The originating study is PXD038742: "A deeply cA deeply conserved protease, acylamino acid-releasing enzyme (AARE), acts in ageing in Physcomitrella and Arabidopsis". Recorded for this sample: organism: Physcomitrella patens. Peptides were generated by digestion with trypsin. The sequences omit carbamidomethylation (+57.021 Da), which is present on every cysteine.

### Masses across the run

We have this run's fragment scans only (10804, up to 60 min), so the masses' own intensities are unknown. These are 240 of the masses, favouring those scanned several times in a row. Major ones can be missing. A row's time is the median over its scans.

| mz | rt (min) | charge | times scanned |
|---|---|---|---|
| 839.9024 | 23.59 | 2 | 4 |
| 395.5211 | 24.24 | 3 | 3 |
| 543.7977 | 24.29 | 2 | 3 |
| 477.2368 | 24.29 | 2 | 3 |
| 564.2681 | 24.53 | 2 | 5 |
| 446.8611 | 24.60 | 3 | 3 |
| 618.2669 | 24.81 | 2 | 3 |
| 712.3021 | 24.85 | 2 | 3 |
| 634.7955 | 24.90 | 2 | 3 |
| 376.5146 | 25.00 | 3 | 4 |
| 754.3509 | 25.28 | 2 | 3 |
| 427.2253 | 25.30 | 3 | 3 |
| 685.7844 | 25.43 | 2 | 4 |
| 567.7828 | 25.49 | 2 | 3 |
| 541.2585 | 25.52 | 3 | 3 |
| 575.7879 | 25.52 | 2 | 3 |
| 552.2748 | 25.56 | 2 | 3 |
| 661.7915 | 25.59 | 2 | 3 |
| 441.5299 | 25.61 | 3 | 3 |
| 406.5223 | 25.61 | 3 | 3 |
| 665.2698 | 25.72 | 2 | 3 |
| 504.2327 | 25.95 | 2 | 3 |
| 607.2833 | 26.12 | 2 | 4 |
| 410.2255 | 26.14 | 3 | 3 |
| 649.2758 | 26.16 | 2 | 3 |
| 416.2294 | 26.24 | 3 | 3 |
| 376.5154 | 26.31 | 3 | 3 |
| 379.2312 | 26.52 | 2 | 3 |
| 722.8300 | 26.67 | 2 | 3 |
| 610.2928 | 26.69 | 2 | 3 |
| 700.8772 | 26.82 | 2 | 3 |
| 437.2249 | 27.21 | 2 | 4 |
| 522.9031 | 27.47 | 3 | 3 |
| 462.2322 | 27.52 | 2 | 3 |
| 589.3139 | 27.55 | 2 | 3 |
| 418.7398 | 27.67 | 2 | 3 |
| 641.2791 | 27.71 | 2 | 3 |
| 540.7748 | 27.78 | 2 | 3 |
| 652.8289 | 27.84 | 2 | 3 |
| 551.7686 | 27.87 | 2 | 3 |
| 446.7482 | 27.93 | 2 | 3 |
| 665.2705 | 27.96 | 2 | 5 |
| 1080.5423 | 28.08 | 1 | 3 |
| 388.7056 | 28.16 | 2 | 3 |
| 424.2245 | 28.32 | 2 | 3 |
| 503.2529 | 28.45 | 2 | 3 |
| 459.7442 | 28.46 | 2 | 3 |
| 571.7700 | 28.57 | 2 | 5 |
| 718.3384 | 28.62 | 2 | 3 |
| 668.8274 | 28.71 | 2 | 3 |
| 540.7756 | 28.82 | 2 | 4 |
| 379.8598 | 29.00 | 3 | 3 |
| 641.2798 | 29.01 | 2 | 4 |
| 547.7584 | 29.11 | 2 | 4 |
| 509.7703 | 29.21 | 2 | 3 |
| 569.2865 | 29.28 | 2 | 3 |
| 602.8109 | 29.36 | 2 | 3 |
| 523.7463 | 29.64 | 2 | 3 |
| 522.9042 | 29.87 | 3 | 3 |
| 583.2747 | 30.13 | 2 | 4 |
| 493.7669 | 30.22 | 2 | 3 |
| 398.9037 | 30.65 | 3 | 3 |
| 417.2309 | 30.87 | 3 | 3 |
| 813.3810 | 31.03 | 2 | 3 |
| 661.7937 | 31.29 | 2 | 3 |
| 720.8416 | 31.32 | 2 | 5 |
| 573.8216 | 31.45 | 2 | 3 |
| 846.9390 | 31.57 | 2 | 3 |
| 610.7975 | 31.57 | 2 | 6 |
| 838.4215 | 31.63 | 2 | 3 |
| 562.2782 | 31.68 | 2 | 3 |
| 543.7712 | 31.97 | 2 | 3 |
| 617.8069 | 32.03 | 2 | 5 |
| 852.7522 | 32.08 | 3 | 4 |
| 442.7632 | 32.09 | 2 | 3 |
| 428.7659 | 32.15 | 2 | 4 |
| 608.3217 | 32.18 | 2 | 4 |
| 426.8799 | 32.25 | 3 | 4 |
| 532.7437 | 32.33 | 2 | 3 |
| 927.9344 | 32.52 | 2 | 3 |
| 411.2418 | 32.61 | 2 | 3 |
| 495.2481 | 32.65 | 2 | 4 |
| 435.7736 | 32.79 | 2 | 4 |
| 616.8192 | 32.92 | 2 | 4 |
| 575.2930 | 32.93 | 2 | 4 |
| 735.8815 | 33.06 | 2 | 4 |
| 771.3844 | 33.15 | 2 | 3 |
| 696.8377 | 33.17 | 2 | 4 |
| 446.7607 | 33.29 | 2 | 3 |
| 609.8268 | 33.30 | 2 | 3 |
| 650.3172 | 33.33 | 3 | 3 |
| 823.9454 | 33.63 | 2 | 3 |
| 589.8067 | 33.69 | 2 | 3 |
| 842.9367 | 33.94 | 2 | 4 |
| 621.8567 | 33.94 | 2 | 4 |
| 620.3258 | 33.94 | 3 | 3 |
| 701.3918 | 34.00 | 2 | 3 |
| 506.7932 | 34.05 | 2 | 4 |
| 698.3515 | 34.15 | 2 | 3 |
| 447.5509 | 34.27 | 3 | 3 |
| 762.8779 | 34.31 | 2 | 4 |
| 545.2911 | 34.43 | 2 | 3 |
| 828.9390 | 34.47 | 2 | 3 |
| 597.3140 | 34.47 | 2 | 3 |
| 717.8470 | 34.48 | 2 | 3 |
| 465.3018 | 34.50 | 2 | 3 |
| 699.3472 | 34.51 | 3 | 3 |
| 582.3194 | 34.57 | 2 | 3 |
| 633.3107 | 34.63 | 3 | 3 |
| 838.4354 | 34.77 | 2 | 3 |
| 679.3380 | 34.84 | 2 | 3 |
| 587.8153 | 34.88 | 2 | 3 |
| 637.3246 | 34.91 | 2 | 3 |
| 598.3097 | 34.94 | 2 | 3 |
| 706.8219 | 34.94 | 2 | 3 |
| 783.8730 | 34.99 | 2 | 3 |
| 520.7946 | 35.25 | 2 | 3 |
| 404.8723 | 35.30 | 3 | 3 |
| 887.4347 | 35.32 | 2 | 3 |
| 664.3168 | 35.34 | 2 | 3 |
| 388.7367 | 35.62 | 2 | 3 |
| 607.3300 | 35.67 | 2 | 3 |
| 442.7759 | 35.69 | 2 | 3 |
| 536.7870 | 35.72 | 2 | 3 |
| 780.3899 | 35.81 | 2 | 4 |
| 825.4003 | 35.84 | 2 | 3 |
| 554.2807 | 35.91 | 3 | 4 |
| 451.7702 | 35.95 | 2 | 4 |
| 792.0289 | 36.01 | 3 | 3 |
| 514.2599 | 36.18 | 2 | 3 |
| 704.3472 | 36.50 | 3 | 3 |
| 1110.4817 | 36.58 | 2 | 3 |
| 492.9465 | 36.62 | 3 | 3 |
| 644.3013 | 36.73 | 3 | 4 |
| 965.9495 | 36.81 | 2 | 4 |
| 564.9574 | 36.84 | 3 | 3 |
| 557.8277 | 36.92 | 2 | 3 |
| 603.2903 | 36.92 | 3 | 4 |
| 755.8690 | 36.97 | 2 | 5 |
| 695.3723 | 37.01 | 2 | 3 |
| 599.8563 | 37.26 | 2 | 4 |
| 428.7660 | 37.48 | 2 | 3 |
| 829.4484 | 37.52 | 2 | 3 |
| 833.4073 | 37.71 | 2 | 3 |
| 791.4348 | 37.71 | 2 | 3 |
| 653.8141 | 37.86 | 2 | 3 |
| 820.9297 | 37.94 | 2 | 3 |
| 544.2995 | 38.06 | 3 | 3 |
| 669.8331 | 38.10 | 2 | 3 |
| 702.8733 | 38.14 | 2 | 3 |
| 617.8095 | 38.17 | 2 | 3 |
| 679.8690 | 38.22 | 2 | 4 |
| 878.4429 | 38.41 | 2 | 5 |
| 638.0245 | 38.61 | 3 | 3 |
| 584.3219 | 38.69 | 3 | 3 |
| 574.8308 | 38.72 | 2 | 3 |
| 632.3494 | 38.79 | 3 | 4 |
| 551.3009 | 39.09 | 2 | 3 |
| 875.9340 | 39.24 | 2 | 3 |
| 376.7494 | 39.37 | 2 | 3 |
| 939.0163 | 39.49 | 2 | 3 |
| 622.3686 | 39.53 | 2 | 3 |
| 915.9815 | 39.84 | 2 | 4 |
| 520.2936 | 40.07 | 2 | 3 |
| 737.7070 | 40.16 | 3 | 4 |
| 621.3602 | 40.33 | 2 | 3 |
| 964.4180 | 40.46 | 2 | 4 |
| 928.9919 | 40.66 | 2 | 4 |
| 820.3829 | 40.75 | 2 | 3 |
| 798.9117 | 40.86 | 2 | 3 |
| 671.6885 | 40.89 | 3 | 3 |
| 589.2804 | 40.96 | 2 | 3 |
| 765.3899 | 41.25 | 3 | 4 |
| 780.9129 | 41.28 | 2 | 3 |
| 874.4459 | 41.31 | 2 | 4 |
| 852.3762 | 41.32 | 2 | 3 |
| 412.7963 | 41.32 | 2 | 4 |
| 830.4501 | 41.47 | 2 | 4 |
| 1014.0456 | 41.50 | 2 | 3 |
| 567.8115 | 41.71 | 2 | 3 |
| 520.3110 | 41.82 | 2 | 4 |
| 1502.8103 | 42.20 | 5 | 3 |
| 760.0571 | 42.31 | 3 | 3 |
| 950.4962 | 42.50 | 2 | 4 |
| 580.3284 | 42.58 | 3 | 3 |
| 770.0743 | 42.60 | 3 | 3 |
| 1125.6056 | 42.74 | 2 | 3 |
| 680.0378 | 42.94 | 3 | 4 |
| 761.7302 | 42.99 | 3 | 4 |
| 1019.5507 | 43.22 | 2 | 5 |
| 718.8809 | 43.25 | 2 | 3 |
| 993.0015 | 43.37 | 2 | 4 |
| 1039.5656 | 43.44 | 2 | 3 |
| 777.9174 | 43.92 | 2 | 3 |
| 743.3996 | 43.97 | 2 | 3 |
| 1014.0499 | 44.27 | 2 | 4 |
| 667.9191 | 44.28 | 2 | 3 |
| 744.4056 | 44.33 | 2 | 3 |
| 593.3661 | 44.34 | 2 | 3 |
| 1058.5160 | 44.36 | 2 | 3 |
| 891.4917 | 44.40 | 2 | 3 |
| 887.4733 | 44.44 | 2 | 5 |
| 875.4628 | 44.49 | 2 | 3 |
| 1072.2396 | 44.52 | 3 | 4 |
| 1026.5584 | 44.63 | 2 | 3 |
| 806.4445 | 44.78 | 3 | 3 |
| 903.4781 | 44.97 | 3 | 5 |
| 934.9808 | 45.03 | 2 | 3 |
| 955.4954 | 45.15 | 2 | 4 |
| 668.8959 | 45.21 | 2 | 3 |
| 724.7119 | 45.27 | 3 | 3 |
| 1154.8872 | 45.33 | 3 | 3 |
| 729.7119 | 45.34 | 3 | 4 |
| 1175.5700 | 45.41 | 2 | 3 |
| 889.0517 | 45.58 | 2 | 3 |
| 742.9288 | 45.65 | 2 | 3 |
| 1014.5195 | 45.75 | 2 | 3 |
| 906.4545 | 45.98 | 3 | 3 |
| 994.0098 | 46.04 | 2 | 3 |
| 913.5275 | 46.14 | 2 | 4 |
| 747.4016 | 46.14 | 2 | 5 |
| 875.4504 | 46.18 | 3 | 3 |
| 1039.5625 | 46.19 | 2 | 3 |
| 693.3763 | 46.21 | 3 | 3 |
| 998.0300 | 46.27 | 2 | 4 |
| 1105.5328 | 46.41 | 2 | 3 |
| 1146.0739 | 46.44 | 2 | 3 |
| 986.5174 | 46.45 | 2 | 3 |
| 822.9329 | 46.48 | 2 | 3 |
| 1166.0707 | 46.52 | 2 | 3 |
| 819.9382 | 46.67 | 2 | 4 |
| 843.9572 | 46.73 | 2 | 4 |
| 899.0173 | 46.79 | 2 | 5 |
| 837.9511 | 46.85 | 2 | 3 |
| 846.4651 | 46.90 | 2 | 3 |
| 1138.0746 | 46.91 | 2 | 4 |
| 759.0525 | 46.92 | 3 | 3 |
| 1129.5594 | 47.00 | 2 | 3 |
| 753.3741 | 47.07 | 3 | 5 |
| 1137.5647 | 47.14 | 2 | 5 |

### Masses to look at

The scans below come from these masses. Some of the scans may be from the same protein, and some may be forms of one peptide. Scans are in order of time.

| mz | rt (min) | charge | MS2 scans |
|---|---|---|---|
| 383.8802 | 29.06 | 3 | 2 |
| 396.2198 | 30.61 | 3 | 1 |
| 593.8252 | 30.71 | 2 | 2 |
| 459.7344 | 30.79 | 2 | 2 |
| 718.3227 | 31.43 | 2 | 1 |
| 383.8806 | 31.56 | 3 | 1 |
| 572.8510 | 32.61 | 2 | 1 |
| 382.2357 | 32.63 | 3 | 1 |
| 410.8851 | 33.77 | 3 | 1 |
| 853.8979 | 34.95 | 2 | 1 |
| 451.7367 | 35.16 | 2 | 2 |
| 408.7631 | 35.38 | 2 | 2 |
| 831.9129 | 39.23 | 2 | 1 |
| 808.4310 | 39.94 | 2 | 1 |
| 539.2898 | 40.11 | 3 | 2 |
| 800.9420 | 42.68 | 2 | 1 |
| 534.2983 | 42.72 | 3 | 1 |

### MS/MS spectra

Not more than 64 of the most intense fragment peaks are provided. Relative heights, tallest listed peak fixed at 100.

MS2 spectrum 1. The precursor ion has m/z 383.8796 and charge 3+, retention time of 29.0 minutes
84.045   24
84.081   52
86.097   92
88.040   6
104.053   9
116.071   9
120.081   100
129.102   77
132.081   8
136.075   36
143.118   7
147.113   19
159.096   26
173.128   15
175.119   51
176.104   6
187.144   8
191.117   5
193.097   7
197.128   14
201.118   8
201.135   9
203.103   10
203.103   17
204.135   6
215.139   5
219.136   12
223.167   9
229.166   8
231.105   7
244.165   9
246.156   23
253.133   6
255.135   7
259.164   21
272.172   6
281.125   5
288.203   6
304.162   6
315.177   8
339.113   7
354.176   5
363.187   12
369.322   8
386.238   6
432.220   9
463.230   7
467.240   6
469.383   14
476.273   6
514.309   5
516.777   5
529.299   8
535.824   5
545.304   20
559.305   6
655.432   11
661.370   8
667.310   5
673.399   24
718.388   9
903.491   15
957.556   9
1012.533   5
Explained peaks: 175.119 is y1 +R; 304.162 is y2 +E; 432.220 is y3 +Q; 545.304 is y4 +L; 673.399 is y5 +K; 903.491 is y7 +TE; 516.777 is y8-18^2+; 84.045 is immonium E-18; 84.081 is immonium K-17; 86.097 is immonium L/I; 120.081 is immonium F
ID: VFTEKLQER
How sure: 95%
Close rivals: none close

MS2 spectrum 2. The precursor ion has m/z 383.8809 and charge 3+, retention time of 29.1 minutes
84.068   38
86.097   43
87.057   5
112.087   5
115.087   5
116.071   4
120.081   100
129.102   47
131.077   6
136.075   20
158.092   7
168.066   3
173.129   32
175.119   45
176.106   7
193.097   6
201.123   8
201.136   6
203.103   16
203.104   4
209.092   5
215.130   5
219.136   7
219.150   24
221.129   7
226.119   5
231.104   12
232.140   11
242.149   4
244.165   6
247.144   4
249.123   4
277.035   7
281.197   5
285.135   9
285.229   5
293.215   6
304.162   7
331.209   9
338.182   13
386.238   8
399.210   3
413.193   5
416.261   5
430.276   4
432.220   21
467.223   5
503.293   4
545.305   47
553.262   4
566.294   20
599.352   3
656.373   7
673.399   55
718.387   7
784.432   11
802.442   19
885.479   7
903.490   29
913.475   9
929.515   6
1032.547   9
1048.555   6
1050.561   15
Same precursor as scan 1 and at about the same time. Shared peaks include that scan's y1, y2, y3, y4, y5 and y7.
Explained peaks: 175.119 is y1 +R; 304.162 is y2 +E; 432.220 is y3 +Q; 545.305 is y4 +L; 673.399 is y5 +K; 802.442 is y6 +E; 903.490 is y7 +T; 1050.561 is y8 +F; 247.144 is b2 +VF; 158.092 is y1-17; 656.373 is y5-17; 784.432 is y6-18; 885.479 is y7-18; 1032.547 is y8-18; 219.150 is a2; 221.129 is internal FT-28; 242.149 is internal LQ; 249.123 is internal FT; 86.097 is immonium L/I; 112.087 is immonium R-17; 120.081 is immonium F
ID: VFTEKLQER
How sure: 99%
Close rivals: none close

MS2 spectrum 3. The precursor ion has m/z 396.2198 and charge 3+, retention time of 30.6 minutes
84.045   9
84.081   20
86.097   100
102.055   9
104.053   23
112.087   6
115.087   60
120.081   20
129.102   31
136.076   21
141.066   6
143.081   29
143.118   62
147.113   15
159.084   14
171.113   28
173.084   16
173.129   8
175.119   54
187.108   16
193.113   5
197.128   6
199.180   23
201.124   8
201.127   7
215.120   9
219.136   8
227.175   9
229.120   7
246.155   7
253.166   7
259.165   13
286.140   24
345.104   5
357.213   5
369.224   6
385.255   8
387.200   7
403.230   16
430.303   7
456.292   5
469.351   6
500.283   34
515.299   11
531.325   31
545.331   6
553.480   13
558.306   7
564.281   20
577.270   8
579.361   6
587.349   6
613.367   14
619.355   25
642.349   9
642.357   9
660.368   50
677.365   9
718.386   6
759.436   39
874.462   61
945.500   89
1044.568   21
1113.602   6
Explained peaks: 175.119 is y1 +R; 403.230 is y3 +LD; 531.325 is y4 +K; 660.368 is y5 +E; 759.436 is y6 +V; 874.462 is y7 +D; 945.500 is y8 +A; 1044.568 is y9 +V; 558.306 is y10^2+ +A; 143.081 is b2 +AA; 193.113 is y3-18^2+; 642.357 is y5-18; 115.087 is a2; 143.118 is internal AV-28; 171.113 is internal AV; 201.124 is internal VE-28; 229.120 is internal VE; 286.140 is internal VAD; 357.213 is internal VEK; 84.045 is immonium E-18; 84.081 is immonium K-17; 86.097 is immonium L/I; 102.055 is immonium E; 112.087 is immonium R-17
ID: AAVADVEKLDR
How sure: 99%
Close rivals: none close

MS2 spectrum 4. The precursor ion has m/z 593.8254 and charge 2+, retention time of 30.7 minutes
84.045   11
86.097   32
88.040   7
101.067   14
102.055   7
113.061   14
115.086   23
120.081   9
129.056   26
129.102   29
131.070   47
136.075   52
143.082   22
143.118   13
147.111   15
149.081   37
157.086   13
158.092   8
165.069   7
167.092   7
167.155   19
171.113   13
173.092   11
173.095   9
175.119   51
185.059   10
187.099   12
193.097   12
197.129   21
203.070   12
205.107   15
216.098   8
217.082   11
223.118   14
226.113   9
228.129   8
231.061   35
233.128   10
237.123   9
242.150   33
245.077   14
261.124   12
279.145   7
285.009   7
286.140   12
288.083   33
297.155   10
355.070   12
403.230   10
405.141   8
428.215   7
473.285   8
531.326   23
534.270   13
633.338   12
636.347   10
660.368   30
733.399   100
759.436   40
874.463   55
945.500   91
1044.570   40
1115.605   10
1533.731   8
The same neutral mass as scan 3, in a different charge state and at about the same time. Recurring here: that scan's y1, y3, y4, y5, y6, y7, y8 and y9.
Explained peaks: 175.119 is y1 +R; 403.230 is y3 +LD; 531.326 is y4 +K; 660.368 is y5 +E; 759.436 is y6 +V; 874.463 is y7 +D; 945.500 is y8 +A; 1044.570 is y9 +V; 1115.605 is y10 +A; 143.082 is b2 +AA; 242.150 is b3 +V; 428.215 is b5 +AD; 158.092 is y1-17; 115.086 is a2; 286.140 is internal VAD; 84.045 is immonium E-18; 86.097 is immonium L/I; 88.040 is immonium D; 102.055 is immonium E
ID: AAVADVEKLDR
How sure: 99%
Close rivals: none close

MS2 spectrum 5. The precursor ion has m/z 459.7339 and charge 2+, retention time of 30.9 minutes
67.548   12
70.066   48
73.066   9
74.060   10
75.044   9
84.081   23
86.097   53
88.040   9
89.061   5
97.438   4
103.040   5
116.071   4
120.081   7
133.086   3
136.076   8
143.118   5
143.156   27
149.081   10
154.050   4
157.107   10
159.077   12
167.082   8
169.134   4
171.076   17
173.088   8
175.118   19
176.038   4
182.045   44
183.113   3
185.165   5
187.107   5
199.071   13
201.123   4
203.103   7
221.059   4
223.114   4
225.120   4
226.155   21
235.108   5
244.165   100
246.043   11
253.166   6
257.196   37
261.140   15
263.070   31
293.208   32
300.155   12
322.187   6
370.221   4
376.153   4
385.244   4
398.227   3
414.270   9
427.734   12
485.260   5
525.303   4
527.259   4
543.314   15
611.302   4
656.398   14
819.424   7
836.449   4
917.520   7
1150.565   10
Explained peaks: 244.165 is y2 +PK; 414.270 is y4 +GL; 543.314 is y5 +E; 656.398 is y6 +I; 263.070 is b2 +DM[Oxidation]; 376.153 is b3 +I; 226.155 is y2-18; 525.303 is y5-18; 199.071 is b2-64; 611.302 is b6-64; 88.040 is a1; 427.734 is p-64^2+; 300.155 is internal IEG; 70.066 is immonium P; 84.081 is immonium K-17; 86.097 is immonium L/I
ID: DM[Oxidation]IEGLPK
How sure: 99%
Close rivals: none close

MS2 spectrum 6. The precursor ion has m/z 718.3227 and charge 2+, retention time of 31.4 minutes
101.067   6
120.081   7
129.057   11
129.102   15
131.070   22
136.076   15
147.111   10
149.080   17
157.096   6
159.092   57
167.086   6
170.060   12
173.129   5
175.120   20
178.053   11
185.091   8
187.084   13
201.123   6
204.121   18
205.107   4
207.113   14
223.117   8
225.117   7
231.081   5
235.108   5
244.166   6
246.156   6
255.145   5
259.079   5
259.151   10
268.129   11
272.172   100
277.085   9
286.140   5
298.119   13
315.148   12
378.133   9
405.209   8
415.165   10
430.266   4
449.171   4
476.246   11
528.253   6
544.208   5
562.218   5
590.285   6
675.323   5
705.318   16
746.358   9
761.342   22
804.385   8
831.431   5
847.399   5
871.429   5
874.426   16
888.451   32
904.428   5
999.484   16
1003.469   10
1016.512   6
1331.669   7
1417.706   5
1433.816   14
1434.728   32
Explained peaks: 175.120 is y1 +R; 272.172 is y2 +P; 761.342 is y7; 874.426 is y8 +L; 1003.469 is y9 +E; 185.091 is b2 +[Acetyl]-AA; 286.140 is b3 +T; 562.218 is b5 +M[Oxidation]E; 255.145 is y2-17; 268.129 is b3-18; 415.165 is b4-18; 544.208 is b5-18; 157.096 is a2; 378.133 is internal TM[Oxidation]E; 449.171 is internal ATM[Oxidation]E
ID: [Acetyl]-AATM[Oxidation]ELGSETDPR
How sure: 99%
Close rivals: none close
Further peaks fit a co-eluting peptide: AYWQGGGQIASNGK (2+), giving 147.111 is y1; 235.108 is b2; 405.209 is y4; 476.246 is y5; 831.431 is y9; 888.451 is y10; 1016.512 is y11

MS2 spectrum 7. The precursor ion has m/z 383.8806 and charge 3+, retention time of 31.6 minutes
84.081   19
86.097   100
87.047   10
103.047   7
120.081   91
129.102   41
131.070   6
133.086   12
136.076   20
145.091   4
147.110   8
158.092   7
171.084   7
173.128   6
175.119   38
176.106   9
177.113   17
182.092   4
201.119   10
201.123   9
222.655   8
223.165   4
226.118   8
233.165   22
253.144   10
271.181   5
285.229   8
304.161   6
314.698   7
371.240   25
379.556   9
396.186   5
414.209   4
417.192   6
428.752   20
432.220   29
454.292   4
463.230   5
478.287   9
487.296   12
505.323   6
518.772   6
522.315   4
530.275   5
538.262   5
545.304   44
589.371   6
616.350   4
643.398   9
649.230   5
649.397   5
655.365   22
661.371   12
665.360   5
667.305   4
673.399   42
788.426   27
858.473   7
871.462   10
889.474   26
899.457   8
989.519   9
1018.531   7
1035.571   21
Explained peaks: 175.119 is y1 +R; 304.161 is y2 +E; 432.220 is y3 +Q; 545.304 is y4 +L; 673.399 is y5 +K; 788.426 is y6 +D; 889.474 is y7 +T; 518.772 is y8^2+ +F; 158.092 is y1-17; 414.209 is y3-18; 871.462 is y7-18; 1018.531 is y8-18; 233.165 is a2; 84.081 is immonium K-17; 86.097 is immonium L/I; 120.081 is immonium F
ID: LFTDKLQER
How sure: 99%
Close rivals: none close

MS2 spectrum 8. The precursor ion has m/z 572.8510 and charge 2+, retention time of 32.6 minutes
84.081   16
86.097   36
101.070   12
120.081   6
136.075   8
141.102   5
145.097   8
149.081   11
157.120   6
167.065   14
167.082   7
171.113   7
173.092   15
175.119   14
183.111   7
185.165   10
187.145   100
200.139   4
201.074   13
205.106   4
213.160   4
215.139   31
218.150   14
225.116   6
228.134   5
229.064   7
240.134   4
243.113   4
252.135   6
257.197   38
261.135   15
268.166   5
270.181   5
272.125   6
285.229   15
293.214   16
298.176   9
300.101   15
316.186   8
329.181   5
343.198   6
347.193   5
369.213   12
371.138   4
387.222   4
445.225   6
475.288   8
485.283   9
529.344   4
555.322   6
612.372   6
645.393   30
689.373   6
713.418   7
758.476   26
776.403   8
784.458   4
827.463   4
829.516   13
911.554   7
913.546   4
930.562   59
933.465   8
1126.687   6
Explained peaks: 218.150 is y2 +AK; 347.193 is y3 +E; 475.288 is y4 +K; 645.393 is y6 +GL; 758.476 is y7 +L; 829.516 is y8 +A; 930.562 is y9 +T; 215.139 is b2 +TL; 316.186 is b3 +T; 387.222 is b4 +A; 200.139 is y2-18; 329.181 is y3-18; 298.176 is b3-18; 369.213 is b4-18; 187.145 is a2; 145.097 is internal TA-28; 171.113 is internal LG; 173.092 is internal TA; 343.198 is internal TALG; 84.081 is immonium K-17; 86.097 is immonium L/I
ID: TLTALGLKEAK
How sure: 99%
Close rivals: none close

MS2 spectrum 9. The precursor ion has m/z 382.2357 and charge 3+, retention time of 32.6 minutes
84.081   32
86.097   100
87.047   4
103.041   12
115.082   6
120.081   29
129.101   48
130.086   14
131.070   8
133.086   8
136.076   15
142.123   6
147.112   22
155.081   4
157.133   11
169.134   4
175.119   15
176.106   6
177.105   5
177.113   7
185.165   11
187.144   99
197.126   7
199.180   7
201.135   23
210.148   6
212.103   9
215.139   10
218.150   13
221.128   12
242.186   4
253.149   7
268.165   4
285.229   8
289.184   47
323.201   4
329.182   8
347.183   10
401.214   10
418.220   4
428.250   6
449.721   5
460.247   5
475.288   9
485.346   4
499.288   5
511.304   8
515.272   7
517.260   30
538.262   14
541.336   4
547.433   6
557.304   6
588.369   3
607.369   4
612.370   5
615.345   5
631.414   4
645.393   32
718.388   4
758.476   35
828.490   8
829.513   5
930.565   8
Same neutral mass as scan 8, in a different charge state and at about the same time. The peaks in common include that scan's b2, y2, y4, y6, y7, y8 and y9.
Explained peaks: 147.112 is y1 +K; 218.150 is y2 +A; 475.288 is y4 +KE; 588.369 is y5 +L; 645.393 is y6 +G; 323.201 is y6^2+; 758.476 is y7 +L; 829.513 is y8 +A; 930.565 is y9 +T; 215.139 is b2 +TL; 129.101 is y1-18; 130.086 is y1-17; 329.182 is y3-18; 197.126 is b2-18; 187.144 is a2; 242.186 is internal LK; 428.250 is internal GLKE; 84.081 is immonium K-17; 86.097 is immonium L/I
ID: TLTALGLKEAK
How sure: 99%
Close rivals: none close

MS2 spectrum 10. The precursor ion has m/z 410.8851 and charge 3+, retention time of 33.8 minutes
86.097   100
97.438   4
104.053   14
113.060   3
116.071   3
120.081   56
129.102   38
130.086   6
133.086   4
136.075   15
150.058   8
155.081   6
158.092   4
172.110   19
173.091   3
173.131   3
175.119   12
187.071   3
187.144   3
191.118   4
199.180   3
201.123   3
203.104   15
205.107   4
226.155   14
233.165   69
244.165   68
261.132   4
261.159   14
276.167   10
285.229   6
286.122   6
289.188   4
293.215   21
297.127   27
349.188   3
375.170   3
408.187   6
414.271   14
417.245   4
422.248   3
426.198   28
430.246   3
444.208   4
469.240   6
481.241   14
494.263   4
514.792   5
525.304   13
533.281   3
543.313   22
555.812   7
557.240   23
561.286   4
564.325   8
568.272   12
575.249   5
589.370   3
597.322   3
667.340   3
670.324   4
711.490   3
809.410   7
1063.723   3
Against scan 5, this peptide measures about 312.18 Da heavier. The peaks in common include that scan's y2, y4 and y5. Shifted by that mass: that scan's b2 to 575.249 (b5 here).
Explained peaks: 244.165 is y2 +PK; 414.271 is y4 +GL; 543.313 is y5 +E; 444.208 is b4; 575.249 is b5 +M; 129.102 is y1-18; 130.086 is y1-17; 226.155 is y2-18; 525.304 is y5-18; 426.198 is b4-18; 557.240 is b5-18; 670.324 is b6-18; 173.091 is a2; 375.170 is internal KDM; 86.097 is immonium L/I; 104.053 is immonium M
ID: EAKDMIEGLPK
How sure: 98%
Close rivals: none close

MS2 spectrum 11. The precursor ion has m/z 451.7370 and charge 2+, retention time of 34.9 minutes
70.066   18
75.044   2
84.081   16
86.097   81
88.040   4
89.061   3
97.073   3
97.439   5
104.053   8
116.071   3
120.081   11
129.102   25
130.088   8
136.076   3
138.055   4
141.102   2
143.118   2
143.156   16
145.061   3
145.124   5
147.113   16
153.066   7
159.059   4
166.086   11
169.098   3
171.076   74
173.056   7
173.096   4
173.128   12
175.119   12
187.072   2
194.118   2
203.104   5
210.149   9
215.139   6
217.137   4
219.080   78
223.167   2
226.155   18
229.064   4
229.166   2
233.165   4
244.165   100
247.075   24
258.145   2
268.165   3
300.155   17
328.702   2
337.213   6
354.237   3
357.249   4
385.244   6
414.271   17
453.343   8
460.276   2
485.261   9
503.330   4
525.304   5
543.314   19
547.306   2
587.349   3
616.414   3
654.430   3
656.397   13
Compared with scan 5, the neutral mass is about 15.99 Da lighter. Recurring here: that scan's y2, y4, y5 and y6. Moved by the same mass: that scan's b2 to 247.075.
Explained peaks: 147.113 is y1 +K; 244.165 is y2 +P; 357.249 is y3 +L; 414.271 is y4 +G; 543.314 is y5 +E; 656.397 is y6 +I; 328.702 is y6^2+; 247.075 is b2 +DM; 129.102 is y1-18; 130.088 is y1-17; 226.155 is y2-18; 525.304 is y5-18; 229.064 is b2-18; 88.040 is a1; 219.080 is a2; 187.072 is internal EG; 268.165 is internal GLP; 300.155 is internal IEG; 70.066 is immonium P; 84.081 is immonium K-17; 86.097 is immonium L/I; 104.053 is immonium M
ID: DMIEGLPK
How sure: 99%
Close rivals: none close

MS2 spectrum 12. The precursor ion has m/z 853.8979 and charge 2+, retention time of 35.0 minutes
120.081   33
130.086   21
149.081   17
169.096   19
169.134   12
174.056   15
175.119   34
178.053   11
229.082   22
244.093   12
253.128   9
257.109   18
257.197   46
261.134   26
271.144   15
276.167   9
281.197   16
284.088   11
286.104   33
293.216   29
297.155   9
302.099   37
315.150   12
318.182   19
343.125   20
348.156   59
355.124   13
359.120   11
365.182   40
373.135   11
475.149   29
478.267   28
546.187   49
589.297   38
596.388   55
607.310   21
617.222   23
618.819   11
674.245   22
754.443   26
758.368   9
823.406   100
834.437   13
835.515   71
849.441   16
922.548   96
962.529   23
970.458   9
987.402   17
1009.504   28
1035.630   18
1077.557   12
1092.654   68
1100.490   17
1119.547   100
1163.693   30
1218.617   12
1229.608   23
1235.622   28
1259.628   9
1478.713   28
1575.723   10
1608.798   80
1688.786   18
Explained peaks: 175.119 is y1 +R; 276.167 is y2 +T; 589.297 is y5 +PSE; 823.406 is y7 +PH; 1009.504 is y9 +SV; 1229.608 is y11 +GY; 318.182 is b3 +VAF; 1100.490 is b10-18; 120.081 is immonium F
ID: VAFCGYSVPHPSETR
How sure: 80%
Close rivals: none close

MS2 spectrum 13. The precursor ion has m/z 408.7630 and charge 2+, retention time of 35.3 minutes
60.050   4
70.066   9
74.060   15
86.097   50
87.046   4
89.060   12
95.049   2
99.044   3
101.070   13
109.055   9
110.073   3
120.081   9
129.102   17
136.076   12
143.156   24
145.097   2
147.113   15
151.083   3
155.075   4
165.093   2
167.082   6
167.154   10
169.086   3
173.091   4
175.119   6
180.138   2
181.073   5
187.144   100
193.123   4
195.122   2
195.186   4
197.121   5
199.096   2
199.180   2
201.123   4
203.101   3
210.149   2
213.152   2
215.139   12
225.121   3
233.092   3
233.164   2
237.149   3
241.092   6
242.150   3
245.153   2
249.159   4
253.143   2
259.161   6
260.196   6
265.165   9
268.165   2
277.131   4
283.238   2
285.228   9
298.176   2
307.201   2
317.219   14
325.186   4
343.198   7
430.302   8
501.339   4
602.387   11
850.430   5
Relative to scan 9, the neutral mass is about 328.17 Da lighter. The peaks in common include that scan's b2 and y1. Moved by the same mass: scan 9's y5 to 260.196 (y2 here), y6 to 317.219 (y3 here), y7 to 430.302 (y4 here), y8 to 501.339 (y5 here), y9 to 602.387 (y6 here).
Explained peaks: 147.113 is y1 +K; 260.196 is y2 +L; 317.219 is y3 +G; 430.302 is y4 +L; 501.339 is y5 +A; 602.387 is y6 +T; 215.139 is b2 +TL; 129.102 is y1-18; 298.176 is b3-18; 74.060 is a1; 187.144 is a2; 145.097 is internal TA-28; 173.091 is internal TA; 242.150 is internal ALG; 343.198 is internal TALG; 86.097 is immonium L/I
ID: TLTALGLK
How sure: 99%
Close rivals: none close

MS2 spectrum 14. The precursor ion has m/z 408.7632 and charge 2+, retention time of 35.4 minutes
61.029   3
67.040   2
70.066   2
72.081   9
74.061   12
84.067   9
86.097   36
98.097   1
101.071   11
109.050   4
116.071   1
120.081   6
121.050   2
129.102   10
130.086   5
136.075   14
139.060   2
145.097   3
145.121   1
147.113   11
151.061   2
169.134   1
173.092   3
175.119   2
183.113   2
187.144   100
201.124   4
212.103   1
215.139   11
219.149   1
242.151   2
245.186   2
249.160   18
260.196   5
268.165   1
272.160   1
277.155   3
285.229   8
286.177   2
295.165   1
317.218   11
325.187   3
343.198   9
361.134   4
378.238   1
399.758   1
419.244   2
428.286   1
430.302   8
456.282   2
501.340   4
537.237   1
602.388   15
The same precursor as scan 13 and at about the same time. Shared peaks include scan 13's b2, y1, y2, y3, y4, y5 and y6.
Explained peaks: 147.113 is y1 +K; 260.196 is y2 +L; 317.218 is y3 +G; 430.302 is y4 +L; 501.340 is y5 +A; 602.388 is y6 +T; 215.139 is b2 +TL; 129.102 is y1-18; 130.086 is y1-17; 74.061 is a1; 187.144 is a2; 399.758 is p-18^2+; 145.097 is internal TA-28; 173.092 is internal TA; 242.151 is internal ALG; 268.165 is internal LTA-18; 286.177 is internal LTA; 343.198 is internal TALG; 86.097 is immonium L/I
ID: TLTALGLK
How sure: 99%
Close rivals: none close

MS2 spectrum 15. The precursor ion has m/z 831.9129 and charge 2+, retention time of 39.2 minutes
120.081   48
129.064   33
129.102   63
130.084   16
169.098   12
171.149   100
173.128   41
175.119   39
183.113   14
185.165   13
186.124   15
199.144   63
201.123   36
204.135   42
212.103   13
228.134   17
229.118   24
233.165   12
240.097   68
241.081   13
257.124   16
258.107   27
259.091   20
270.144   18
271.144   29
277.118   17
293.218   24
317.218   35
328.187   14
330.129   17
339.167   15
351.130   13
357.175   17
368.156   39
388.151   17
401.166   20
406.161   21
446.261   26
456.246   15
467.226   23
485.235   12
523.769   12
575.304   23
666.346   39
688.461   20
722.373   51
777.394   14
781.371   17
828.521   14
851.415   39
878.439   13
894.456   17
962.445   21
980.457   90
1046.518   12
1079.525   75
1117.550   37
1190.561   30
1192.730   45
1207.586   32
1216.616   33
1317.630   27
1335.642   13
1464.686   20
Explained peaks: 204.135 is y2 +GK; 317.218 is y3 +L; 446.261 is y4 +E; 575.304 is y5 +E; 722.373 is y6 +F; 851.415 is y7 +E; 980.457 is y8 +E; 1079.525 is y9 +V; 1207.586 is y10 +Q; 1335.642 is y11 +Q; 1464.686 is y12 +E; 199.144 is b2 +VV; 328.187 is b3 +E; 456.246 is b4 +Q; 129.102 is y1-18; 130.084 is y1-17; 186.124 is y2-18; 962.445 is y8-18; 1190.561 is y10-17; 1317.630 is y11-18; 666.346 is b6-17; 171.149 is a2; 201.123 is internal VE-28; 228.134 is internal QV; 229.118 is internal VE; 240.097 is internal EQ-18; 241.081 is internal EE-18; 257.124 is internal QQ; 258.107 is internal EQ; 259.091 is internal EE; 277.118 is internal EF; 339.167 is internal VEQ-18; 357.175 is internal VEQ; 388.151 is internal EEF-18; 406.161 is internal EEF; 485.235 is internal VEQQ; 120.081 is immonium F
ID: VVEQQVEEFEELGK
How sure: 99%
Close rivals: none close

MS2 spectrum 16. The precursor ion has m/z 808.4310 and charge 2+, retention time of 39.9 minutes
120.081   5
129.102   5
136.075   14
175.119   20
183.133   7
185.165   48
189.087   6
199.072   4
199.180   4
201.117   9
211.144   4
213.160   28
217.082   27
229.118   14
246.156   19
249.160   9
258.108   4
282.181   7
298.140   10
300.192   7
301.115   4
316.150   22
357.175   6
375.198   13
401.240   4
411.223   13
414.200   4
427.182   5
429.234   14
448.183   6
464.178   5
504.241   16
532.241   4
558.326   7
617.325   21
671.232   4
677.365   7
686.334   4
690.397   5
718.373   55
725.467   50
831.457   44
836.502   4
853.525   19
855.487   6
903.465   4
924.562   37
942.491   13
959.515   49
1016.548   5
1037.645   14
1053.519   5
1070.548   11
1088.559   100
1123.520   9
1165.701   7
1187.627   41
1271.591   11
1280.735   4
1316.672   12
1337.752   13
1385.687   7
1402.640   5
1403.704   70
Explained peaks: 175.119 is y1 +R; 246.156 is y2 +A; 375.198 is y3 +E; 504.241 is y4 +E; 617.325 is y5 +L; 718.373 is y6 +T; 831.457 is y7 +L; 959.515 is y8 +Q; 1088.559 is y9 +E; 1187.627 is y10 +V; 1316.672 is y11 +E; 1403.704 is y12 +S; 213.160 is b2 +LV; 300.192 is b3 +S; 429.234 is b4 +E; 942.491 is y8-17; 1070.548 is y9-18; 1385.687 is y12-18; 282.181 is b3-18; 411.223 is b4-18; 185.165 is a2; 401.240 is a4; 189.087 is internal SE-28; 199.072 is internal SE-18; 217.082 is internal SE; 229.118 is internal EV; 258.108 is internal EQ; 298.140 is internal VSE-18; 316.150 is internal VSE; 357.175 is internal VEQ
ID: LVSEVEQLTLEEAR
How sure: 99%
Close rivals: none close
Further peaks fit a co-eluting peptide: IYGDQLAQPGAIIVR (2+), giving 725.467 is y7; 853.525 is y8; 924.562 is y9; 1037.645 is y10; 1165.701 is y11; 1280.735 is y12; 1337.752 is y13

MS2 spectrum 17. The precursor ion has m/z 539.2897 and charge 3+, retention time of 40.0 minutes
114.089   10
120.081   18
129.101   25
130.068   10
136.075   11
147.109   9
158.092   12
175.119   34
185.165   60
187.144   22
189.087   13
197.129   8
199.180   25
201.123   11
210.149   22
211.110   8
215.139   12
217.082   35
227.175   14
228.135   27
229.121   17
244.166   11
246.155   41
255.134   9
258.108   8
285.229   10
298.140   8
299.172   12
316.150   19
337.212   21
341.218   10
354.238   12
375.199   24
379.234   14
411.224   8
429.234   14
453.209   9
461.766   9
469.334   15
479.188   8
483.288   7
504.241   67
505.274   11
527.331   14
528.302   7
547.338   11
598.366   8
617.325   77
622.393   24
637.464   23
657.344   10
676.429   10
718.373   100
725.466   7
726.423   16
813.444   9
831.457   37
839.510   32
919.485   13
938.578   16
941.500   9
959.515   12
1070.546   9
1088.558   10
The same neutral mass as scan 16, in a different charge state and at about the same time. Shared peaks include that scan's y2, y3, y4, y5, y6, y7, y8 and y9.
Explained peaks: 175.119 is y1 +R; 246.155 is y2 +A; 375.199 is y3 +E; 504.241 is y4 +E; 617.325 is y5 +L; 718.373 is y6 +T; 831.457 is y7 +L; 959.515 is y8 +Q; 1088.558 is y9 +E; 429.234 is b4; 528.302 is b5 +V; 657.344 is b6 +E; 158.092 is y1-17; 813.444 is y7-18; 941.500 is y8-18; 1070.546 is y9-18; 411.224 is b4-18; 185.165 is a2; 187.144 is internal LT-28; 189.087 is internal SE-28; 197.129 is internal LT-18; 201.123 is internal EV-28; 215.139 is internal LT; 217.082 is internal SE; 229.121 is internal EV; 258.108 is internal EQ; 298.140 is internal VSE-18; 316.150 is internal VSE
ID: LVSEVEQLTLEEAR
How sure: 99%
Close rivals: none close

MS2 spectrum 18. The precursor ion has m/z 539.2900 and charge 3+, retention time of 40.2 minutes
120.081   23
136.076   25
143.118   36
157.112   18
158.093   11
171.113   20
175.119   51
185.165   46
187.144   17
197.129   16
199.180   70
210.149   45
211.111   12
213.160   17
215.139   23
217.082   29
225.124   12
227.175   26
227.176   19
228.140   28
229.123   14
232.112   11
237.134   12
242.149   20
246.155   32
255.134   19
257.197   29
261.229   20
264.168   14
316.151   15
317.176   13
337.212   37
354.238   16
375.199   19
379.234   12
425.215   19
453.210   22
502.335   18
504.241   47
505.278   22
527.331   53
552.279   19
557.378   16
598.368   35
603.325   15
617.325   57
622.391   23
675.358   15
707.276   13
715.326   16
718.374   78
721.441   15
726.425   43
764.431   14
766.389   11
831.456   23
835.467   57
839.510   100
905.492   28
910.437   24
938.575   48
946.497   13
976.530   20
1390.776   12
Same neutral mass as scan 16, at another charge and at about the same time. The peaks in common include scan 16's b2, y1, y2, y3, y4, y5, y6 and y7.
Explained peaks: 175.119 is y1 +R; 246.155 is y2 +A; 375.199 is y3 +E; 504.241 is y4 +E; 617.325 is y5 +L; 718.374 is y6 +T; 831.456 is y7 +L; 213.160 is b2 +LV; 158.093 is y1-17; 185.165 is a2; 316.151 is internal VSE
ID: LVSEVEQLTLEEAR
How sure: 99%
Close rivals: none close

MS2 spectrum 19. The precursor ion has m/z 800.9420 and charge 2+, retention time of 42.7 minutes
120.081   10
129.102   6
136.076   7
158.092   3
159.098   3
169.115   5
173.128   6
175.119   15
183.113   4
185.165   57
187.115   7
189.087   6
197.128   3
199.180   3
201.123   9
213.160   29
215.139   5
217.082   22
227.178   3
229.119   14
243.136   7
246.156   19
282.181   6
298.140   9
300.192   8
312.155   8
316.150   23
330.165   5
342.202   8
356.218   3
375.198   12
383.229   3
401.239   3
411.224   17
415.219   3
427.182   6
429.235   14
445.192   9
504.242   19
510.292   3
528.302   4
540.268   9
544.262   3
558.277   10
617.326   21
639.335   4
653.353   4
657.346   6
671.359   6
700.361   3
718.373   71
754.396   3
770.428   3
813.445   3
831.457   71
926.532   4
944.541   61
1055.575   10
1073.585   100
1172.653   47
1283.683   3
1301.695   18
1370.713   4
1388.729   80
Explained peaks: 175.119 is y1 +R; 246.156 is y2 +A; 375.198 is y3 +E; 504.242 is y4 +E; 617.326 is y5 +L; 718.373 is y6 +T; 831.457 is y7 +L; 944.541 is y8 +L; 1073.585 is y9 +E; 1172.653 is y10 +V; 1301.695 is y11 +E; 1388.729 is y12 +S; 213.160 is b2 +LV; 300.192 is b3 +S; 429.235 is b4 +E; 528.302 is b5 +V; 657.346 is b6 +E; 770.428 is b7 +L; 158.092 is y1-17; 700.361 is y6-18; 813.445 is y7-18; 926.532 is y8-18; 1055.575 is y9-18; 1283.683 is y11-18; 1370.713 is y12-18; 282.181 is b3-18; 411.224 is b4-18; 510.292 is b5-18; 639.335 is b6-18; 185.165 is a2; 401.239 is a4; 189.087 is internal SE-28; 197.128 is internal LT-18; 199.180 is internal LL-28; 201.123 is internal EV-28; 215.139 is internal LT; 217.082 is internal SE; 227.178 is internal LL; 229.119 is internal EV; 243.136 is internal EL; 298.140 is internal VSE-18; 316.150 is internal VSE; 342.202 is internal VEL; 356.218 is internal ELL; 415.219 is internal VSEV; 445.192 is internal SEVE
ID: LVSEVELLTLEEAR
How sure: 99%
Close rivals: none close

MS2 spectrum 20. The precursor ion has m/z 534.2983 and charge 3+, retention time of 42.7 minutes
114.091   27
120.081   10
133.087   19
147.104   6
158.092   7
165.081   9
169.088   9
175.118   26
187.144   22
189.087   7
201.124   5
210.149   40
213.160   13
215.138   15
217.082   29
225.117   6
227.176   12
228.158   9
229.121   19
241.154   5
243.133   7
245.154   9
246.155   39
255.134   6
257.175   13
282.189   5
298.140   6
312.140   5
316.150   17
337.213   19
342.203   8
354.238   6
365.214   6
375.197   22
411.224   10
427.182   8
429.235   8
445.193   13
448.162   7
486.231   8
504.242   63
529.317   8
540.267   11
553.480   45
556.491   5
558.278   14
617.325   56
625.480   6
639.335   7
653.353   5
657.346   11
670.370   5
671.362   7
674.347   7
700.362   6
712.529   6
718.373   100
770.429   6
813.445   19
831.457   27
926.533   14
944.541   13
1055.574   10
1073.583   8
Same neutral mass as scan 19, at another charge and at about the same time. The peaks in common include that scan's y2, y3, y4, y5, y6, y7, y8 and y9.
Explained peaks: 175.118 is y1 +R; 246.155 is y2 +A; 375.197 is y3 +E; 504.242 is y4 +E; 617.325 is y5 +L; 718.373 is y6 +T; 831.457 is y7 +L; 944.541 is y8 +L; 1073.583 is y9 +E; 213.160 is b2 +LV; 429.235 is b4 +SE; 657.346 is b6 +VE; 770.429 is b7 +L; 158.092 is y1-17; 486.231 is y4-18; 700.362 is y6-18; 813.445 is y7-18; 926.533 is y8-18; 1055.574 is y9-18; 411.224 is b4-18; 639.335 is b6-18; 187.144 is internal LT-28; 189.087 is internal SE-28; 215.138 is internal LT; 217.082 is internal SE; 227.176 is internal LL; 243.133 is internal EL; 298.140 is internal VSE-18; 316.150 is internal VSE; 342.203 is internal VEL; 445.193 is internal SEVE
ID: LVSEVELLTLEEAR
How sure: 99%
Close rivals: none close

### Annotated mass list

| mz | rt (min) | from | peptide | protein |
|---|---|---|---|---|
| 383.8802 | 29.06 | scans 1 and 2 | VFTEKLQER | a variant or close relative of Ribosomal protein L7/L12 C-terminal domain-containing protein (A0A7I4ERS9) |
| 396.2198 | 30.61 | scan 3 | AAVADVEKLDR | Ribosomal protein L7/L12 C-terminal domain-containing protein (A0A7I4ERS9) |
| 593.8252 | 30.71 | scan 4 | AAVADVEKLDR | Ribosomal protein L7/L12 C-terminal domain-containing protein (A0A7I4ERS9) |
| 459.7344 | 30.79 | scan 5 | DM[Oxidation]IEGLPK | Ribosomal protein L7/L12 C-terminal domain-containing protein (A0A7I4ERS9) |
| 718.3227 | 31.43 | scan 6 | [Acetyl]-AATM[Oxidation]ELGSETDPR | DNA-directed RNA polymerases I and III subunit RPAC2 (A0A2K1KU31) |
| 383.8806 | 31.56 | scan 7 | LFTDKLQER | Ribosomal protein L7/L12 C-terminal domain-containing protein (A0A7I4ERS9) |
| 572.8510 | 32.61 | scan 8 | TLTALGLKEAK | Ribosomal protein L7/L12 C-terminal domain-containing protein (A0A7I4ERS9) |
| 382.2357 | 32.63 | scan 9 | TLTALGLKEAK | Ribosomal protein L7/L12 C-terminal domain-containing protein (A0A7I4ERS9) |
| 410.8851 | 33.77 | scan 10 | EAKDMIEGLPK | Ribosomal protein L7/L12 C-terminal domain-containing protein (A0A7I4ERS9) |
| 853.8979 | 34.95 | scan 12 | VAFCGYSVPHPSETR (uncertain) | DNA-directed RNA polymerases I and III subunit RPAC2 (A0A2K1KU31), if the peptide is right |
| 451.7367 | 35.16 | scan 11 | DMIEGLPK | Ribosomal protein L7/L12 C-terminal domain-containing protein (A0A7I4ERS9) |
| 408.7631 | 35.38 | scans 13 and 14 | TLTALGLK | Ribosomal protein L7/L12 C-terminal domain-containing protein (A0A7I4ERS9) |
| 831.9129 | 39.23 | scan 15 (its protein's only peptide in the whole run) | VVEQQVEEFEELGK | SNF2 family DNA-dependent ATPase (A0A2K1J1K7) (rests on one peptide) |
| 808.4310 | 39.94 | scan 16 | LVSEVEQLTLEEAR | a variant or close relative of Ribosomal protein L7/L12 C-terminal domain-containing protein (A0A7I4ERS9) |
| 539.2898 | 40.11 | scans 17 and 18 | LVSEVEQLTLEEAR | a variant or close relative of Ribosomal protein L7/L12 C-terminal domain-containing protein (A0A7I4ERS9) |
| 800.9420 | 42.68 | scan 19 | LVSEVELLTLEEAR | Ribosomal protein L7/L12 C-terminal domain-containing protein (A0A7I4ERS9) |
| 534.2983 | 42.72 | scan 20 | LVSEVELLTLEEAR | Ribosomal protein L7/L12 C-terminal domain-containing protein (A0A7I4ERS9) |

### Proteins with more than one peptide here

- Scans 1, 2, 3, 4, 5, 7, 8, 9, 10, 11, 13, 14, 16, 17, 18, 19 and 20: 9 peptides of Ribosomal protein L7/L12 C-terminal domain-containing protein (LOC112277694, A0A7I4ERS9, Physcomitrium patens) or of its close relatives.